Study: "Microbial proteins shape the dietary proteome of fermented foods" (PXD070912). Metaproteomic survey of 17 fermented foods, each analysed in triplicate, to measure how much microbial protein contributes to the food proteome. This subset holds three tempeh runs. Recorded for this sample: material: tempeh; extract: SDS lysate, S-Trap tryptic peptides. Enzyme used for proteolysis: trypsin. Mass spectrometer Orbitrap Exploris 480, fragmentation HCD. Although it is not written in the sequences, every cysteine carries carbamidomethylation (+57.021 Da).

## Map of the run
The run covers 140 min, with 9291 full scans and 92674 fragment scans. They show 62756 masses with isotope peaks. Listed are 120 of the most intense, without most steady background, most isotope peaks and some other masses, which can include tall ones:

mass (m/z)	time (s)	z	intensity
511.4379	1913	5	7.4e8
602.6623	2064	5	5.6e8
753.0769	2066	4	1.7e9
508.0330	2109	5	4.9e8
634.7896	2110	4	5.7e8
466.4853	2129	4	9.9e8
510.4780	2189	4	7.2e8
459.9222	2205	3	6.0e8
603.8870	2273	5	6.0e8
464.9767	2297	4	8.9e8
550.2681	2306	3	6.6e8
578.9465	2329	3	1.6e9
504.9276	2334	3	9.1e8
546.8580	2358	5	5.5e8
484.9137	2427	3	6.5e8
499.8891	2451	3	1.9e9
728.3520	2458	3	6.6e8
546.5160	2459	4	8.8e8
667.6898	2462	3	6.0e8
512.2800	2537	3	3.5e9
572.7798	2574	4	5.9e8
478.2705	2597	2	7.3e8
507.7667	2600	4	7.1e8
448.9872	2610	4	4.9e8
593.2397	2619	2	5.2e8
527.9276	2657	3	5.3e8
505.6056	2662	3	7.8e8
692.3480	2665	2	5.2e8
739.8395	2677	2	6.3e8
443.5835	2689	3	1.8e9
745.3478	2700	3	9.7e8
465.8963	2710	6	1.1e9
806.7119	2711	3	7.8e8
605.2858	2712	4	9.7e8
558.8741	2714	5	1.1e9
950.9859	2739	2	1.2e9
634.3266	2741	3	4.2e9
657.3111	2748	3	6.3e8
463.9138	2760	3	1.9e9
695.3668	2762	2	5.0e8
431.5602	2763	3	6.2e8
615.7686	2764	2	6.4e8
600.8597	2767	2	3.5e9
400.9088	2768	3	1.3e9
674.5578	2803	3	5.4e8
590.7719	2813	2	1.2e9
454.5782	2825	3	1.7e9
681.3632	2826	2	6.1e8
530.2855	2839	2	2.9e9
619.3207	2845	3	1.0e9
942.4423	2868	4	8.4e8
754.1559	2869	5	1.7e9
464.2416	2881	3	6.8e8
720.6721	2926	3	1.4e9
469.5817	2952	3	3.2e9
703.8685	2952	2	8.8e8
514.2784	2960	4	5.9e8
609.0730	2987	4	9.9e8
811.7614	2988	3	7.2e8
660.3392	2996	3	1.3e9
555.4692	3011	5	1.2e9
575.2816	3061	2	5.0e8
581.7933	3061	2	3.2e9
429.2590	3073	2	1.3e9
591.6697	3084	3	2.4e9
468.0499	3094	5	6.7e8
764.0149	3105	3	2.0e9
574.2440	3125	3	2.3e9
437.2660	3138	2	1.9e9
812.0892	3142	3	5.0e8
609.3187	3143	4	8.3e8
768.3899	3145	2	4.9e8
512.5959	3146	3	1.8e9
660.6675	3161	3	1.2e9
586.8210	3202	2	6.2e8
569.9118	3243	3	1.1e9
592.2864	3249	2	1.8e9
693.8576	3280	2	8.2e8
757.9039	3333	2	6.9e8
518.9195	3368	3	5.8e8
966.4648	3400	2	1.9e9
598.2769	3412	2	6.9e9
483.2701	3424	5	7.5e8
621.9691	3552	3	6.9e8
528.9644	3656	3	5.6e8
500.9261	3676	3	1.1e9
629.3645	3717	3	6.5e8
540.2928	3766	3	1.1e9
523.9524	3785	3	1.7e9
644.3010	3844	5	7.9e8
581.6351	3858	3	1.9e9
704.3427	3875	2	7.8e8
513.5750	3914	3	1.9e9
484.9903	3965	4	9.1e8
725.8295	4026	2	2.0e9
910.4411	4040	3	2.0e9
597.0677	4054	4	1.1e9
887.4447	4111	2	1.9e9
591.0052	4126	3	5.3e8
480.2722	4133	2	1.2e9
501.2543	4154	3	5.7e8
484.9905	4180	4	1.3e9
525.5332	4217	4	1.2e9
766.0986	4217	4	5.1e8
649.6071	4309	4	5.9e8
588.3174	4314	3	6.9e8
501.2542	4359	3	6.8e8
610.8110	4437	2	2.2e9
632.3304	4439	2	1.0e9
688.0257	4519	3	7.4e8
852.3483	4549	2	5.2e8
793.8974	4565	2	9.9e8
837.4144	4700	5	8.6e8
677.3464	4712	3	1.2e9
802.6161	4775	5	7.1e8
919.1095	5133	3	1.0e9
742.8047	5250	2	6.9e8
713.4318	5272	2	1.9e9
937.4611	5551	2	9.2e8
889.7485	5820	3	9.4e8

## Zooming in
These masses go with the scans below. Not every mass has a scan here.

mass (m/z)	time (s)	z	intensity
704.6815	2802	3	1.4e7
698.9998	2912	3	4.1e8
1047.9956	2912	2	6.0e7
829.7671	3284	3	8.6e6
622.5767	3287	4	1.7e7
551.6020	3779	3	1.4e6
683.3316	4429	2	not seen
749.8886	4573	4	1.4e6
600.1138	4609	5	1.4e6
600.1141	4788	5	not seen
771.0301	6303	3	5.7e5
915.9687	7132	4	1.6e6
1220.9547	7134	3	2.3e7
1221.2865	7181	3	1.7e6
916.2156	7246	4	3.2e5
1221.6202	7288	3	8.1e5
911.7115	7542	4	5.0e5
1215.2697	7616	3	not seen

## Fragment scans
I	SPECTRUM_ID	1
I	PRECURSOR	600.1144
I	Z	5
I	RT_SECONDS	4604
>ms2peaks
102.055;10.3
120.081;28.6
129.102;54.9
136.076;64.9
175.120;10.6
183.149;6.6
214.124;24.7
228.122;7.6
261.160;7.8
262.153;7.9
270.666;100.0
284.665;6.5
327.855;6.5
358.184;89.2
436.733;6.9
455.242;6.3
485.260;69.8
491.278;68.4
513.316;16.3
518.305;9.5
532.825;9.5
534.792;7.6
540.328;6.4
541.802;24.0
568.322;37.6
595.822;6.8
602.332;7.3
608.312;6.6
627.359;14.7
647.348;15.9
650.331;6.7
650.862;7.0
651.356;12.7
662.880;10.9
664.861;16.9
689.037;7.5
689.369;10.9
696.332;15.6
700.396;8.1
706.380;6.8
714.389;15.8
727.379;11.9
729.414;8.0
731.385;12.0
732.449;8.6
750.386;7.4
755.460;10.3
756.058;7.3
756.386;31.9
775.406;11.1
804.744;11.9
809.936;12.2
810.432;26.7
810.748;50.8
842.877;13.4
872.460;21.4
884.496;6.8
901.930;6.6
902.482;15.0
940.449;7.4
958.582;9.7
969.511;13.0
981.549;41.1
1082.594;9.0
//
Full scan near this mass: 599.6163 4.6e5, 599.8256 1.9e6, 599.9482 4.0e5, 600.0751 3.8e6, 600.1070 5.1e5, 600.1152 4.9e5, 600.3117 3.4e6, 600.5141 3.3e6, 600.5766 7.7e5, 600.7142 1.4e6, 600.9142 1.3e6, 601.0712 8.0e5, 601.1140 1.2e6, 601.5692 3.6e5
Best hit: SRNPIYSNNFGKFFEITPEKNPQLR [0.99]
Fragment ions: {"imm(E)": 102.055, "imm(F)": 120.081, "imm(Y)": 136.076, "y1": 175.120, "b4++": 228.122, "b5++": 284.665, "y8+++": 327.855, "b3": 358.184, "b4": 455.242, "y8++": 491.278, "y4": 513.316, "a5": 540.328, "y9++": 541.802, "b5": 568.322, "y5": 627.359, "y17+++": 689.037, "y17+++ 13C": 689.369, "b6": 731.385, "y6": 755.460, "y19+++": 756.058, "y13++": 809.936, "y7": 884.496, "y8": 981.549, "y9": 1082.594}

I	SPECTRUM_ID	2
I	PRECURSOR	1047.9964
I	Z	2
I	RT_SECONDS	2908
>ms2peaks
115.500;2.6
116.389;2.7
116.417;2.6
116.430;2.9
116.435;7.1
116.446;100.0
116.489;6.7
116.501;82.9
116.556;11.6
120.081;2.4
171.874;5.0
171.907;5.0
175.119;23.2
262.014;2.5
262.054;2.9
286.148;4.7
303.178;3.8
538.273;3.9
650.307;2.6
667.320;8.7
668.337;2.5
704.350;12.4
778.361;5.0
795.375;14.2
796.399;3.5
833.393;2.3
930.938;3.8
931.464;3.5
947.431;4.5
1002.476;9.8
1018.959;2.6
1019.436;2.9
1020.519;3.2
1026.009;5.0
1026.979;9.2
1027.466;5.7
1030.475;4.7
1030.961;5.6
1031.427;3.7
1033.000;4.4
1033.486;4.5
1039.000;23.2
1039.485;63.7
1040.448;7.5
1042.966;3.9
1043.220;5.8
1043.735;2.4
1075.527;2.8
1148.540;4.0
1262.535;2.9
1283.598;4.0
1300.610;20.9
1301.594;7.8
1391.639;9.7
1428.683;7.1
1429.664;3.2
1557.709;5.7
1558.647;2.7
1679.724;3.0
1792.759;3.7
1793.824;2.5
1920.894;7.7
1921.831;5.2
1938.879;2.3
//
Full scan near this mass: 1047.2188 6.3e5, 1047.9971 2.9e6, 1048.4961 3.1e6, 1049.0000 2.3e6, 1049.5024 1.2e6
Best hit: FSFREQPQQNECQIQR [0.99]
Fragment ions: {"imm(F)": 120.081, "y1": 175.119, "y2-NH3": 286.148, "y2": 303.178, "b4": 538.273, "b5": 667.320, "y5": 704.350, "b6-NH3": 778.361, "b6": 795.375, "y6": 833.393, "y14++": 930.938, "y7": 947.431, "b8-H2O": 1002.476, "p-H2O++": 1039.000, "p-NH3++": 1039.485, "b9": 1148.540, "y10-NH3": 1283.598, "y10": 1300.610, "b11": 1391.639, "y11": 1428.683, "y12": 1557.709, "b13": 1679.724, "b15": 1920.894}

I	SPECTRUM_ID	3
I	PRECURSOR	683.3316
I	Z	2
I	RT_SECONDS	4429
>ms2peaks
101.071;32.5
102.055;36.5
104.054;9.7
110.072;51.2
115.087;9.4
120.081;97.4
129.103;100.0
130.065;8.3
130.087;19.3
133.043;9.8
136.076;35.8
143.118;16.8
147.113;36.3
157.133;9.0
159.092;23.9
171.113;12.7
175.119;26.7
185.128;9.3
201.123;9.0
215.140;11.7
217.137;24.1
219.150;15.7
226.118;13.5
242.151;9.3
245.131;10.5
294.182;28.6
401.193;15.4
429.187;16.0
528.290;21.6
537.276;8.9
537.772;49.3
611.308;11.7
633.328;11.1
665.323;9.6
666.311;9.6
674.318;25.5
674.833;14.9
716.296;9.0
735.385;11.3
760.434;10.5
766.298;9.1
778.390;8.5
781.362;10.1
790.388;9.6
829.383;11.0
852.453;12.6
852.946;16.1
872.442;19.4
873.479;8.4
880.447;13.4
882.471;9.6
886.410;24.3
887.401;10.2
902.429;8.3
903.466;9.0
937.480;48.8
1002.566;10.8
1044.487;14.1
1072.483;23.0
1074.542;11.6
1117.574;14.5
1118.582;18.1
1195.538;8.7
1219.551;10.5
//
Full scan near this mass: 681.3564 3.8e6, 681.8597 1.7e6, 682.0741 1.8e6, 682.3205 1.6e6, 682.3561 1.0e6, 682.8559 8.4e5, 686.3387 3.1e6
Best hit: SGFHGTELGWFK [0.99]
Fragment ions: {"imm(E)": 102.055, "imm(H)": 110.072, "imm(F)": 120.081, "y1-H2O": 129.103, "y1-NH3": 130.087, "int. LG-CO": 143.118, "y1": 147.113, "imm(W)": 159.092, "int. LG": 171.113, "y2": 294.182, "a4": 401.193, "b4": 429.187, "y4": 537.276, "y9++": 537.772, "y10++": 611.308, "y5-NH3": 633.328, "p-H2O++": 674.318, "b7": 716.296, "b8": 829.383, "y7": 880.447, "b9": 886.410, "y8": 937.480, "a10": 1044.487, "b10": 1072.483, "y9": 1074.542, "b11": 1219.551}

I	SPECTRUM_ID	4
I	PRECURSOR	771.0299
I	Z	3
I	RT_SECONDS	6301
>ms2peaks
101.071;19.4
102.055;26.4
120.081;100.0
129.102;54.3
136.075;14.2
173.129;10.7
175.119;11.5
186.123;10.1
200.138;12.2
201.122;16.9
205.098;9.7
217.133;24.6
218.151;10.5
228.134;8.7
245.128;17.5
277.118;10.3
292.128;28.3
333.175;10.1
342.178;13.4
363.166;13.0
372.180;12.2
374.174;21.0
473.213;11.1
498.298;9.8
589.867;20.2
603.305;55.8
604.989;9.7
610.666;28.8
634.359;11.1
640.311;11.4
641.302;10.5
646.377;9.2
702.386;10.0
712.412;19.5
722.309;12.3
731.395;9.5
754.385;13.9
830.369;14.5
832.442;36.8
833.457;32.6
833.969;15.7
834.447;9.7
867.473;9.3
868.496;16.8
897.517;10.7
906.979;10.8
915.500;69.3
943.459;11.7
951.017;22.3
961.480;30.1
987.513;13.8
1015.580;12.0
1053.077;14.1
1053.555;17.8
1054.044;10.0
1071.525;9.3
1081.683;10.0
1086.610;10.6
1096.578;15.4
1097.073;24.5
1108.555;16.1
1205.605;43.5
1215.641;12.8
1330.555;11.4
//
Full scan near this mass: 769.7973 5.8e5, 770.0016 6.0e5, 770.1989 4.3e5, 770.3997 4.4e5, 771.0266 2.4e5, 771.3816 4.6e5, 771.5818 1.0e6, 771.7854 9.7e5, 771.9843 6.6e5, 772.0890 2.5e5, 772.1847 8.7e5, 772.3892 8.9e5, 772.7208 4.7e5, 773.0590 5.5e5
Best hit: VNQMIEDFEPFEGESLLDAK [0.99]
Fragment ions: {"imm(Q)": 101.071, "imm(E)": 102.055, "imm(F)": 120.081, "y1-H2O": 129.102, "a2": 186.123, "y2-H2O": 200.138, "y2-NH3": 201.122, "y2": 218.151, "y3": 333.175, "b3": 342.178, "int. MIE": 374.174, "b4": 473.213, "y11++": 603.305, "y6": 646.377, "b7": 830.369, "y8": 832.442, "y9-H2O": 943.459, "y9": 961.480, "y10": 1108.555, "y11": 1205.605}

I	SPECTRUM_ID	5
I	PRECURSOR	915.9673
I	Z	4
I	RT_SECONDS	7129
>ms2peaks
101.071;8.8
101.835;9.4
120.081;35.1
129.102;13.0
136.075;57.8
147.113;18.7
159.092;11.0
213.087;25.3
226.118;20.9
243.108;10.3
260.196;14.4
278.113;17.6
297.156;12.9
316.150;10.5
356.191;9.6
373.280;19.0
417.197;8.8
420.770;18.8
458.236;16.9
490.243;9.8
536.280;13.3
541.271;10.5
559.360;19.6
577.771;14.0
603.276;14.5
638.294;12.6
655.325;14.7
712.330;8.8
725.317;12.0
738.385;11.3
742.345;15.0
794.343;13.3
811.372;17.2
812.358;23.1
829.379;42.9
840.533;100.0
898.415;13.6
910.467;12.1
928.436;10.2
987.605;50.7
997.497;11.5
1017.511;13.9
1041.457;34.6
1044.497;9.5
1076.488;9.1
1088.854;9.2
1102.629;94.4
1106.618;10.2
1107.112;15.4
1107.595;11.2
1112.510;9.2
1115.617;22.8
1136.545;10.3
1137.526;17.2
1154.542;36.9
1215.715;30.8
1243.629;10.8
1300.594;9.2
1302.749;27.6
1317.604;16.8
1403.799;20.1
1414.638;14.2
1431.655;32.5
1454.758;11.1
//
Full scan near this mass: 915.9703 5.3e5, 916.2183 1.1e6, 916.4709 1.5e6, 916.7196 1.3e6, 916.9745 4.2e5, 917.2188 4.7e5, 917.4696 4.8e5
Best hit: QNIGQNSSPDIYNPQAGSITTATSLDFPALWLLK [0.99]
Fragment ions: {"a1": 101.071, "imm(F)": 120.081, "y1-H2O": 129.102, "imm(Y)": 136.075, "y1": 147.113, "imm(W)": 159.092, "int. PD": 213.087, "int. PQ": 226.118, "b2": 243.108, "y2": 260.196, "int. YN": 278.113, "int. PQA": 297.156, "int. SLD": 316.150, "b3": 356.191, "y3": 373.280, "int. TSLD": 417.197, "y7++": 420.770, "b5": 541.271, "y4": 559.360, "int. PDIYN": 603.276, "b6-NH3": 638.294, "b7-NH3": 725.317, "b7": 742.345, "b8-H2O": 811.372, "b8-NH3": 812.358, "b8": 829.379, "y7": 840.533, "y8": 987.605, "b10": 1041.457, "y9": 1102.629, "y21-H2O++": 1106.618, "y21-H2O++ 13C": 1107.112, "y21++": 1115.617, "b11-H2O": 1136.545, "b11-NH3": 1137.526, "b11": 1154.542, "y10": 1215.715, "b12-NH3": 1300.594, "y11": 1302.749, "b12": 1317.604, "y12": 1403.799, "b13-NH3": 1414.638, "b13": 1431.655}

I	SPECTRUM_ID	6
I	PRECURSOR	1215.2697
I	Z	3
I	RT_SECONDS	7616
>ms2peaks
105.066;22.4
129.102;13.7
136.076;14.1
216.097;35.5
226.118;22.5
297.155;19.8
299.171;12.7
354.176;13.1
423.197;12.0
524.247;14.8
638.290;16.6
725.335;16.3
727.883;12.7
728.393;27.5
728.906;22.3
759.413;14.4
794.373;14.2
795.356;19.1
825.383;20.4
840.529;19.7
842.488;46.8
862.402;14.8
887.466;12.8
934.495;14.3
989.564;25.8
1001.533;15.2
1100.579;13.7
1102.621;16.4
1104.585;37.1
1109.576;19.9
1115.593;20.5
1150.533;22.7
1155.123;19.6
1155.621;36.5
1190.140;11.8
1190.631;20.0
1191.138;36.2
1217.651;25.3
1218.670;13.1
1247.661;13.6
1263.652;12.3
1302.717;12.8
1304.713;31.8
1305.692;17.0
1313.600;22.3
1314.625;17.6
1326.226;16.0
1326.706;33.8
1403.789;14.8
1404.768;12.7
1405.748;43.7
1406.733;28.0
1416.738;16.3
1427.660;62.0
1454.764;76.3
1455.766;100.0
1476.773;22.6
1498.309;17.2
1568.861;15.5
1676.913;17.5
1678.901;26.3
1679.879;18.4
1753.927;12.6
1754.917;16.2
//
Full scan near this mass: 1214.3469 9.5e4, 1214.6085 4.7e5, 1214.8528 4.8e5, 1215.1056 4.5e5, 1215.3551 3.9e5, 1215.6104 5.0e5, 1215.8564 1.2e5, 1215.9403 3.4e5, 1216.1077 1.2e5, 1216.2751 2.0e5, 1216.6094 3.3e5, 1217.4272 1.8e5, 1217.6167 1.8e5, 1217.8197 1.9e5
Best hit: QNIGQN[Ammonia-loss]SSPDIYNPQAGSITTATSLDFPALWLLK [0.10]; else QN[Ammonia-loss]IGQNSSPDIYNPQAGSITTATSLDFPALWLLK [0.10]; else Q[Ammonia-loss]NIGQNSSPDIYNPQAGSITTATSLDFPALWLLK [0.05]; else QNIGQ[Ammonia-loss]NSSPDIYNPQAGSITTATSLDFPALWLLK [0.05]
Fragment ions (best match): {"y1-H2O": 129.102, "imm(Y)": 136.076, "b5-NH3": 524.247, "b6": 638.290, "y13-H2O++": 728.906, "y7": 840.529, "y9": 1102.621, "y21++": 1115.593, "y12": 1403.789, "y26++": 1416.738, "y15": 1676.913}

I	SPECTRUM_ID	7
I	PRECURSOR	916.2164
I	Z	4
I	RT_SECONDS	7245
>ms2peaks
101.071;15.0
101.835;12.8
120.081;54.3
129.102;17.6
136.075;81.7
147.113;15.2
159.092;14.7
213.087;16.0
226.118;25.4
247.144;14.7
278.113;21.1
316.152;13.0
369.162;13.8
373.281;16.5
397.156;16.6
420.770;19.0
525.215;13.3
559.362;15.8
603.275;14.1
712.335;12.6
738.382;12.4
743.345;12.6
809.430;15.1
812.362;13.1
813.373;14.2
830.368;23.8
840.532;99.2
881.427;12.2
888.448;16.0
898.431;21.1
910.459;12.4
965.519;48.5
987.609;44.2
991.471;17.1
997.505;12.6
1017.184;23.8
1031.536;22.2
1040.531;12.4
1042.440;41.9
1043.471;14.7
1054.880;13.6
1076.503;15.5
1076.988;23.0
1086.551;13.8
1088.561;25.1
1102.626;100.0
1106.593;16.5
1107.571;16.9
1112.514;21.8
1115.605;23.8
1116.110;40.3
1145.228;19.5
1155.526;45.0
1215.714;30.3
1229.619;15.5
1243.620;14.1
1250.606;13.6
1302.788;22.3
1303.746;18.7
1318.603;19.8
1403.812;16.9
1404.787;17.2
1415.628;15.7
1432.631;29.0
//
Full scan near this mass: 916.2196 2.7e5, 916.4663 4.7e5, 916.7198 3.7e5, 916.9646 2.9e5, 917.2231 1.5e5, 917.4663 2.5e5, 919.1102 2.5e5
Best hit: QNIGQN[Deamidated]SSPDIYNPQAGSITTATSLDFPALWLLK [0.30]; else QN[Deamidated]IGQNSSPDIYNPQAGSITTATSLDFPALWLLK [0.30]; else Q[Deamidated]NIGQNSSPDIYNPQAGSITTATSLDFPALWLLK [0.15]; else QNIGQ[Deamidated]NSSPDIYNPQAGSITTATSLDFPALWLLK [0.10]
Fragment ions (best match): {"a1": 101.071, "imm(F)": 120.081, "y1-H2O": 129.102, "imm(Y)": 136.075, "y1": 147.113, "imm(W)": 159.092, "int. PD": 213.087, "int. PQ": 226.118, "int. YN": 278.113, "int. SLD": 316.152, "y3": 373.281, "y7++": 420.770, "y4": 559.362, "int. PDIYN": 603.275, "b7": 743.345, "b8-H2O": 812.362, "b8": 830.368, "y7": 840.532, "y8": 987.609, "b10": 1042.440, "y9": 1102.626, "y21-H2O++": 1106.593, "y21++": 1115.605, "y21++ 13C": 1116.110, "b11": 1155.526, "y10": 1215.714, "b12": 1318.603, "y12": 1403.812, "b13-NH3": 1415.628, "b13": 1432.631}

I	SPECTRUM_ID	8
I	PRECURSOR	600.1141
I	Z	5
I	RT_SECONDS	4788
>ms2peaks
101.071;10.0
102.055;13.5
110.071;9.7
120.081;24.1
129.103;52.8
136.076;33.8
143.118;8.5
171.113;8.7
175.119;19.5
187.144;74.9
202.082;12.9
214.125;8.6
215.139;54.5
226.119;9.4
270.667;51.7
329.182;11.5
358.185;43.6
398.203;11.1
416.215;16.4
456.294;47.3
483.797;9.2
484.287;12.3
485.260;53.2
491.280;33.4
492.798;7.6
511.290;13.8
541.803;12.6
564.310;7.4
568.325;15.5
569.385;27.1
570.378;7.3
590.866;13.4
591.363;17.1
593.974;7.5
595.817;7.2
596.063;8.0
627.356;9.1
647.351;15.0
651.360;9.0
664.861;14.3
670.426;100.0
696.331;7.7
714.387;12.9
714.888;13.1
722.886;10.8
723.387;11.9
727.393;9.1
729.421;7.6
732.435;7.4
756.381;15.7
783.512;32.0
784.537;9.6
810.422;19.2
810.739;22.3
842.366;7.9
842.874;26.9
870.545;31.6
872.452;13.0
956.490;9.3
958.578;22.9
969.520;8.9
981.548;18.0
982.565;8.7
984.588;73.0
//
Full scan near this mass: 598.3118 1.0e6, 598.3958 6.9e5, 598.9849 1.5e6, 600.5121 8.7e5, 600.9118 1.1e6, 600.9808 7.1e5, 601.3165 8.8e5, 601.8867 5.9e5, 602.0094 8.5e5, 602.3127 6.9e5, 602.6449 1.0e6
The same precursor as scan 1, but 3 min later. Recurring here: scan 1's b3, b5, y1, y5, y8, y8++ and y9++.
Best hit: SRNPIYSNNFGKFFEITPEKNPQLR [0.90]
Fragment ions: {"imm(Q)": 101.071, "imm(E)": 102.055, "imm(F)": 120.081, "imm(Y)": 136.076, "y1": 175.119, "b3": 358.185, "y8++": 491.280, "y9++": 541.803, "b5": 568.325, "y5": 627.356, "y12-H2O++": 727.393, "y20+++": 810.422, "y8": 981.548}

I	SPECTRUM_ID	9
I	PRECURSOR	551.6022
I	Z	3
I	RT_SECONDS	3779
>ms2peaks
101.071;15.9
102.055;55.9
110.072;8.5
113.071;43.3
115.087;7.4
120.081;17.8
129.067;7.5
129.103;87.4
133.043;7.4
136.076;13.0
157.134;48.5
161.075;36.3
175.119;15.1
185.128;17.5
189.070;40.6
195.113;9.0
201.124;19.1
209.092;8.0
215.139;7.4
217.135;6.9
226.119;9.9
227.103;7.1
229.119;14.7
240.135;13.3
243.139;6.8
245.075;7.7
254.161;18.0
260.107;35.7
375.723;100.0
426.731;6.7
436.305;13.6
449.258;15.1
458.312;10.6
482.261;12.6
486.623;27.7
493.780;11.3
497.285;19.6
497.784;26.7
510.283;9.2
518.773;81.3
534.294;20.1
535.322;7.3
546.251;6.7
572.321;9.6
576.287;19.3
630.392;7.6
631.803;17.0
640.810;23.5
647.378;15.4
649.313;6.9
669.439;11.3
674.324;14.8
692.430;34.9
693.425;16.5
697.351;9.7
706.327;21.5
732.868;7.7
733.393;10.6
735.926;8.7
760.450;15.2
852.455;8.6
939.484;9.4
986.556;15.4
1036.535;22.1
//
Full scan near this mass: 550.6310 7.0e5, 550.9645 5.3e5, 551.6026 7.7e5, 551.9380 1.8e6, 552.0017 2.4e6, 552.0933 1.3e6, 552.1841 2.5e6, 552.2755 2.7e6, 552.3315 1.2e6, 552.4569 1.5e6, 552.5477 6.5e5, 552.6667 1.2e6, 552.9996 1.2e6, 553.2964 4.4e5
Best hit: GMAIEDPSCPHGIRL [0.99]
Fragment ions: {"imm(E)": 102.055, "imm(H)": 110.072, "imm(C(cam))": 133.043, "a2": 161.075, "b2": 189.070, "b3": 260.107, "y7++": 426.731, "y4": 458.312, "y9++": 518.773, "y10++": 576.287, "y11-H2O++": 631.803, "y11++": 640.810, "y6": 692.430, "y12++": 697.351, "y13++": 732.868, "y7": 852.455, "y8": 939.484, "y9": 1036.535}

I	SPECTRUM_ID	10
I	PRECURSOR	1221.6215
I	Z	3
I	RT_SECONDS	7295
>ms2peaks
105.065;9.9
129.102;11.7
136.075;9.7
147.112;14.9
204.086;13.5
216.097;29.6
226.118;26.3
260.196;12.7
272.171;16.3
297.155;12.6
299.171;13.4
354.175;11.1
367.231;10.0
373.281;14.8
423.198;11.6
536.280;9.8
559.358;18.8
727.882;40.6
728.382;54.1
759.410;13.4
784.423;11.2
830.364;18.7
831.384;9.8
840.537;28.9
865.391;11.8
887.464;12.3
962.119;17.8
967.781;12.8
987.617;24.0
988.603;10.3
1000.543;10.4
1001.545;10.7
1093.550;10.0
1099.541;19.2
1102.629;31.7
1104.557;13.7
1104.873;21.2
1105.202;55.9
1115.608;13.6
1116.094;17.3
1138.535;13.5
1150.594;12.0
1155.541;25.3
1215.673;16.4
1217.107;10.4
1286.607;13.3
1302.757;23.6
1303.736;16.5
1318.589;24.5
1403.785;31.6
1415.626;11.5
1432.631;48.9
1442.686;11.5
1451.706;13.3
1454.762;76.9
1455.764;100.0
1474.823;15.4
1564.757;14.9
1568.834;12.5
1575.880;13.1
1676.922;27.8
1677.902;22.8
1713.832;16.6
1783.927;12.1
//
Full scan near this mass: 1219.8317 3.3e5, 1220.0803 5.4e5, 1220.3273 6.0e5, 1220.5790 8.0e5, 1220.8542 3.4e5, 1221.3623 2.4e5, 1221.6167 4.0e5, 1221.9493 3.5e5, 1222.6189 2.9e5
Best hit: Q[Deamidated]NIGQNSSPDIYNPQAGSITTATSLDFPALWLLK picked at isotope +1 [0.70]
Fragment ions: {"y1-H2O": 129.102, "imm(Y)": 136.075, "y1": 147.112, "a2": 216.097, "y2": 260.196, "int. PQA": 297.155, "int. IGQ": 299.171, "int. PQAG": 354.175, "y3": 373.281, "y4": 559.358, "b8": 830.364, "y7": 840.537, "y8": 987.617, "y9": 1102.629, "y21++": 1115.608, "b11": 1155.541, "y11": 1302.757, "b12": 1318.589, "y12": 1403.785, "b13-NH3": 1415.626, "b13": 1432.631, "y13": 1474.823, "y14": 1575.880, "y15": 1676.922}

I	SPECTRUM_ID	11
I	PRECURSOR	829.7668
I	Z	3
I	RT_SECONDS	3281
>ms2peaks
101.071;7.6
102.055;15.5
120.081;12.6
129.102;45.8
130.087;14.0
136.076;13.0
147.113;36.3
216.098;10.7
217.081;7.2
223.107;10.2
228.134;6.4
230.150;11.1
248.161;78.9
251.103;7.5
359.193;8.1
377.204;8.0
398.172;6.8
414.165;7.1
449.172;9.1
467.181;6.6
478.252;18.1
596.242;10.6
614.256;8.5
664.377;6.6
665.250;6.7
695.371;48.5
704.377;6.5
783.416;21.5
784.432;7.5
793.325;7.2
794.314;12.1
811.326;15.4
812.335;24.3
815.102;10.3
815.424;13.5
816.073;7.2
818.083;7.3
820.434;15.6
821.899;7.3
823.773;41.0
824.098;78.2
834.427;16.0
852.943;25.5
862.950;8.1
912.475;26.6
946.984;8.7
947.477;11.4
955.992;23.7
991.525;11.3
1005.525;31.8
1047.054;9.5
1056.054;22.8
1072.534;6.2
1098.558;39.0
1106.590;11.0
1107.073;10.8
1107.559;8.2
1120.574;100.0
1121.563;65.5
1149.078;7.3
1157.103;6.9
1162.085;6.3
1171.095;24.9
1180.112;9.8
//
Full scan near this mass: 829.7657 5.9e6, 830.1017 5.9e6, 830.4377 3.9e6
Best hit: AGVVGRQDISDVARNEGVSVTETK [0.99]
Fragment ions: {"a2": 101.071, "imm(E)": 102.055, "y1-H2O": 129.102, "y1-NH3": 130.087, "y1": 147.113, "b3": 228.134, "y2-H2O": 230.150, "y2": 248.161, "y3-H2O": 359.193, "y3": 377.204, "y4": 478.252, "y13++": 695.371, "b14-NH3++": 704.377, "b8": 783.416, "y8": 820.434, "p-NH3+++": 824.098, "b16++": 834.427, "y16++": 852.943, "b18++": 912.475, "b19-H2O++": 946.984, "b19-NH3++": 947.477, "b19++": 955.992, "b20++": 1005.525, "b21-H2O++": 1047.054, "b21++": 1056.054, "y20-NH3++": 1072.534, "b11": 1098.558, "b22++": 1120.574, "b23-H2O++": 1162.085, "b23++": 1171.095, "y22++": 1180.112}

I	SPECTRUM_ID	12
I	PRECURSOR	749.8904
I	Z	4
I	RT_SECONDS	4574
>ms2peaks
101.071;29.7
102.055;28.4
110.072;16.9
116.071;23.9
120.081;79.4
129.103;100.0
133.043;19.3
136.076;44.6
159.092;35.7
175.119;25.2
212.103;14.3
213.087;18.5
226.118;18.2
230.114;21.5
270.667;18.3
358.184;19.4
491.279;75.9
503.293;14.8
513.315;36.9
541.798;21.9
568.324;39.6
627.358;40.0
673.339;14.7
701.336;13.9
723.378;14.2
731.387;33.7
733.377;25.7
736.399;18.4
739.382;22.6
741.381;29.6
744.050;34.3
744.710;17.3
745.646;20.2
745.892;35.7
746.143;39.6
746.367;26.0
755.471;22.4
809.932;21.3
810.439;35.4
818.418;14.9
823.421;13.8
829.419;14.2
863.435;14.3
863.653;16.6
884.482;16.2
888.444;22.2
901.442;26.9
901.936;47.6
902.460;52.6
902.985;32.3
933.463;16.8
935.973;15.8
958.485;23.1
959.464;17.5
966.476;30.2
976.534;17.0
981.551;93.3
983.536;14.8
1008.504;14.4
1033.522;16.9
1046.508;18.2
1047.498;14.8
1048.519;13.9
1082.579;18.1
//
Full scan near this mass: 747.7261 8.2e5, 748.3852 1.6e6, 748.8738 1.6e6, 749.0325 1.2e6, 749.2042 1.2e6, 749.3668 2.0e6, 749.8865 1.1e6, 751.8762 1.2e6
Same neutral mass as scan 8, in a different charge state, but 4 min earlier. Recurring here: scan 8's b3, b5, y1, y5, y8, y8++ and y9++.
Best hit: SRNPIYSNNFGKFFEITPEKNPQLR [0.99]
Fragment ions: {"imm(Q)": 101.071, "imm(E)": 102.055, "imm(F)": 120.081, "imm(Y)": 136.076, "y1": 175.119, "b3": 358.184, "y8++": 491.279, "y4": 513.315, "y9++": 541.798, "b5": 568.324, "y5": 627.358, "b6": 731.387, "y12++": 736.399, "y13++": 809.932, "y13++ 13C": 810.439, "b7": 818.418, "b15++": 901.442, "b15++ 13C": 901.936, "y8": 981.551, "b17++": 1008.504, "b9": 1046.508, "b18-NH3++": 1048.519}

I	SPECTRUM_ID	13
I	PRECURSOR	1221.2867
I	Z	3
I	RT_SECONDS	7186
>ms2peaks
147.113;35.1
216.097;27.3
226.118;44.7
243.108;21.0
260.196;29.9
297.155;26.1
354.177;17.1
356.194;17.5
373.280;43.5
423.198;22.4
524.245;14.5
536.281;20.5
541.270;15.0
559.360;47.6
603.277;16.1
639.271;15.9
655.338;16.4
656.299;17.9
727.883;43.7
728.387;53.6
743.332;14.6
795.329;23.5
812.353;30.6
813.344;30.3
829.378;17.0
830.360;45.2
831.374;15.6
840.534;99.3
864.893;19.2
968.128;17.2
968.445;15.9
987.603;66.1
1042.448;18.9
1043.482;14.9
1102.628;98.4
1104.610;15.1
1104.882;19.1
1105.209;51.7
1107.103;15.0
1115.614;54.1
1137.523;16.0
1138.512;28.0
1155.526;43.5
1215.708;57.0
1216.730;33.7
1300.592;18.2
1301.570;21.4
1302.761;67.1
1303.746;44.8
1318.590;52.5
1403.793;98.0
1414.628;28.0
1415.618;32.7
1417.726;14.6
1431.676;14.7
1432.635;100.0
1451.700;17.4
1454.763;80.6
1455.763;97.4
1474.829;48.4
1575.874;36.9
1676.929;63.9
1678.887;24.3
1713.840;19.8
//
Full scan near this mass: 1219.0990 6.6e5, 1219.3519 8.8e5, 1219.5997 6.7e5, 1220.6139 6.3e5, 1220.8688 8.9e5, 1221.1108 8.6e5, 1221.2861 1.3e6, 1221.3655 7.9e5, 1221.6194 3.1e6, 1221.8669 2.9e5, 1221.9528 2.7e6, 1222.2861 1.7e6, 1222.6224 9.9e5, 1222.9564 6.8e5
Against scan 5, the neutral mass is about 1.00 Da heavier. The peaks in common include that scan's y3, y4, y7, y8, y9, y10, y12 and y21++. Moved by the same mass: scan 5's b7 to 743.332, b8 to 830.360, b10 to 1042.448, b11 to 1155.526, b12 to 1318.590.
Best hit: QNIGQN[Deamidated]SSPDIYNPQAGSITTATSLDFPALWLLK [0.90]
Fragment ions: {"y1": 147.113, "int. AGS": 216.097, "int. PQ": 226.118, "b2": 243.108, "y2": 260.196, "int. PQA": 297.155, "int. PQAG": 354.177, "b3": 356.194, "y3": 373.280, "b5-NH3": 524.245, "b5": 541.270, "y4": 559.360, "int. PDIYN": 603.277, "b6-NH3": 639.271, "b6": 656.299, "b7": 743.332, "b8-H2O": 812.353, "b8-NH3": 813.344, "b8": 830.360, "y7": 840.534, "y8": 987.603, "b10": 1042.448, "y9": 1102.628, "y21-NH3++": 1107.103, "y21++": 1115.614, "b11-H2O": 1137.523, "b11-NH3": 1138.512, "b11": 1155.526, "y10": 1215.708, "b12-H2O": 1300.592, "b12-NH3": 1301.570, "b12": 1318.590, "y12": 1403.793, "b13-H2O": 1414.628, "b13-NH3": 1415.618, "b13": 1432.635, "y13": 1474.829, "y14": 1575.874, "y15": 1676.929}

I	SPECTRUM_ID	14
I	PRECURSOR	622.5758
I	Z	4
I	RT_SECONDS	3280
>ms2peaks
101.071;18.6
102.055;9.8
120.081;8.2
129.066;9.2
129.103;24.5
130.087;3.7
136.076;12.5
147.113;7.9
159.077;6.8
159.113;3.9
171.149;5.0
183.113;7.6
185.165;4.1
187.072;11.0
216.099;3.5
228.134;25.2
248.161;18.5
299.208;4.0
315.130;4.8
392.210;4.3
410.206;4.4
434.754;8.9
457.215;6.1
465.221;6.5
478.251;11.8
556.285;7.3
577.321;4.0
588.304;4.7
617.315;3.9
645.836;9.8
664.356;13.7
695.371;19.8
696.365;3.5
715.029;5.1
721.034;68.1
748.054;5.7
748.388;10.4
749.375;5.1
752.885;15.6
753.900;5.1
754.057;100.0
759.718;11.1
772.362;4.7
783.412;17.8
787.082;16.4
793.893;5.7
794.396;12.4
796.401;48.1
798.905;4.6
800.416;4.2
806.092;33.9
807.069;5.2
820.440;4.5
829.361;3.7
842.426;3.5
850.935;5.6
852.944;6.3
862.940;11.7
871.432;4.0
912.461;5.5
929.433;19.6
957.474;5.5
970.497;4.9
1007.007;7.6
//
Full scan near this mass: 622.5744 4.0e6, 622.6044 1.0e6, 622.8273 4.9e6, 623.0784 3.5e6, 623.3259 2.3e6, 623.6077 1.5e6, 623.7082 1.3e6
The same neutral mass as scan 11, at another charge and at about the same time. Shared peaks include scan 11's b3, b8, y1, y2, y4, y8, y13++ and y16++.
Best hit: AGVVGRQDISDVARNEGVSVTETK [0.99]
Fragment ions: {"a2": 101.071, "imm(E)": 102.055, "b2": 129.066, "y1-H2O": 129.103, "y1-NH3": 130.087, "y1": 147.113, "int. EG-CO": 159.077, "int. EG": 187.072, "b3": 228.134, "y2": 248.161, "b8++": 392.210, "int. GRQD": 457.215, "y4": 478.251, "y5": 577.321, "y12++": 645.836, "y6": 664.356, "y13++": 695.371, "y20+++": 721.034, "y14++": 752.885, "y21+++": 754.057, "b8": 783.412, "y22+++": 787.082, "y15++": 796.401, "y23+++": 806.092, "y8": 820.440, "y16++": 852.944, "b17++": 862.940}

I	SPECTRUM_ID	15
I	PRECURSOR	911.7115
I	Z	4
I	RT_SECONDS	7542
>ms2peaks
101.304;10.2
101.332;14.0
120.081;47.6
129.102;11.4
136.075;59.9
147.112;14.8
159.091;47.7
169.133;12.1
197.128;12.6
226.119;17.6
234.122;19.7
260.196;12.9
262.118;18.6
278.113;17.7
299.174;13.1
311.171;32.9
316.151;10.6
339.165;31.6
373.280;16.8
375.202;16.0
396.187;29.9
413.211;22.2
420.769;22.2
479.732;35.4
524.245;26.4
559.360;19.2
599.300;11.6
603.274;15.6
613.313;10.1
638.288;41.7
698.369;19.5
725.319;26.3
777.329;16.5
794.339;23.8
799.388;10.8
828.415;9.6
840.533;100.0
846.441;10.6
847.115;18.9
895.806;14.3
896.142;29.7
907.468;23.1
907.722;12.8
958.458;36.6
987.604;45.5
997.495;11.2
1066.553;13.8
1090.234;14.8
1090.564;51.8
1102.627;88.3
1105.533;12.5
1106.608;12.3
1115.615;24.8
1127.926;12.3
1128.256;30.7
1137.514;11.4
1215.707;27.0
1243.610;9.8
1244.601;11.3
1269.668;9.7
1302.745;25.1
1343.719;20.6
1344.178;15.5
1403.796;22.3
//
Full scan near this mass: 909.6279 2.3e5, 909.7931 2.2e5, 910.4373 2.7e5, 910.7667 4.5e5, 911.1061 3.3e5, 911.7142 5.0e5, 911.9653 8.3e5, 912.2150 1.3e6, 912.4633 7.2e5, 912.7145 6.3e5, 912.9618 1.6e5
Relative to scan 5, this peptide measures about 17.02 Da lighter. Shared peaks include that scan's y7, y7++, y8, y9, y10, y11, y12 and y21++. Shifted by that mass: that scan's b3 to 339.165, b5 to 524.245, b7 to 725.319, b11 to 1137.514.
Best hit: [Gln->pyro-Glu]-QNIGQNSSPDIYNPQAGSITTATSLDFPALWLLK [0.99]
Fragment ions: {"imm(F)": 120.081, "y1-H2O": 129.102, "imm(Y)": 136.075, "y1": 147.112, "imm(W)": 159.091, "int. PQ": 226.119, "y2": 260.196, "int. YN": 278.113, "a3": 311.171, "int. SLD": 316.151, "b3": 339.165, "y3": 373.280, "b4": 396.187, "int. NIGQ": 413.211, "y7++": 420.769, "b5": 524.245, "y4": 559.360, "int. PDIYN": 603.274, "b6": 638.288, "b7": 725.319, "b8-H2O": 794.339, "y7": 840.533, "y8": 987.604, "y9": 1102.627, "y21-H2O++": 1106.608, "y21++": 1115.615, "b11": 1137.514, "y10": 1215.707, "y11": 1302.745, "y12": 1403.796}

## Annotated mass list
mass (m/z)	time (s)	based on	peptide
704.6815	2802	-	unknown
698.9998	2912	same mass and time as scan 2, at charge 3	FSFREQPQQNECQIQR
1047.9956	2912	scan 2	FSFREQPQQNECQIQR
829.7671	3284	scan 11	AGVVGRQDISDVARNEGVSVTETK
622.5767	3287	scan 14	AGVVGRQDISDVARNEGVSVTETK
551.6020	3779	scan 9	GMAIEDPSCPHGIRL
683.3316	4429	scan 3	SGFHGTELGWFK
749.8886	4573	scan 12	SRNPIYSNNFGKFFEITPEKNPQLR
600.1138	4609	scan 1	SRNPIYSNNFGKFFEITPEKNPQLR
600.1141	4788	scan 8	SRNPIYSNNFGKFFEITPEKNPQLR
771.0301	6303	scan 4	VNQMIEDFEPFEGESLLDAK
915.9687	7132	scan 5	QNIGQNSSPDIYNPQAGSITTATSLDFPALWLLK
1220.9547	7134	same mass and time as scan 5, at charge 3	QNIGQNSSPDIYNPQAGSITTATSLDFPALWLLK
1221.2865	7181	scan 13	QNIGQN[Deamidated]SSPDIYNPQAGSITTATSLDFPALWLLK
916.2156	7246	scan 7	QNIGQN[Deamidated]SSPDIYNPQAGSITTATSLDFPALWLLK (site uncertain)
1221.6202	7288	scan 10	Q[Deamidated]NIGQNSSPDIYNPQAGSITTATSLDFPALWLLK picked at isotope +1 (uncertain)
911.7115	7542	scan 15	[Gln->pyro-Glu]-QNIGQNSSPDIYNPQAGSITTATSLDFPALWLLK
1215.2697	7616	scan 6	QNIGQN[Ammonia-loss]SSPDIYNPQAGSITTATSLDFPALWLLK (only a guess)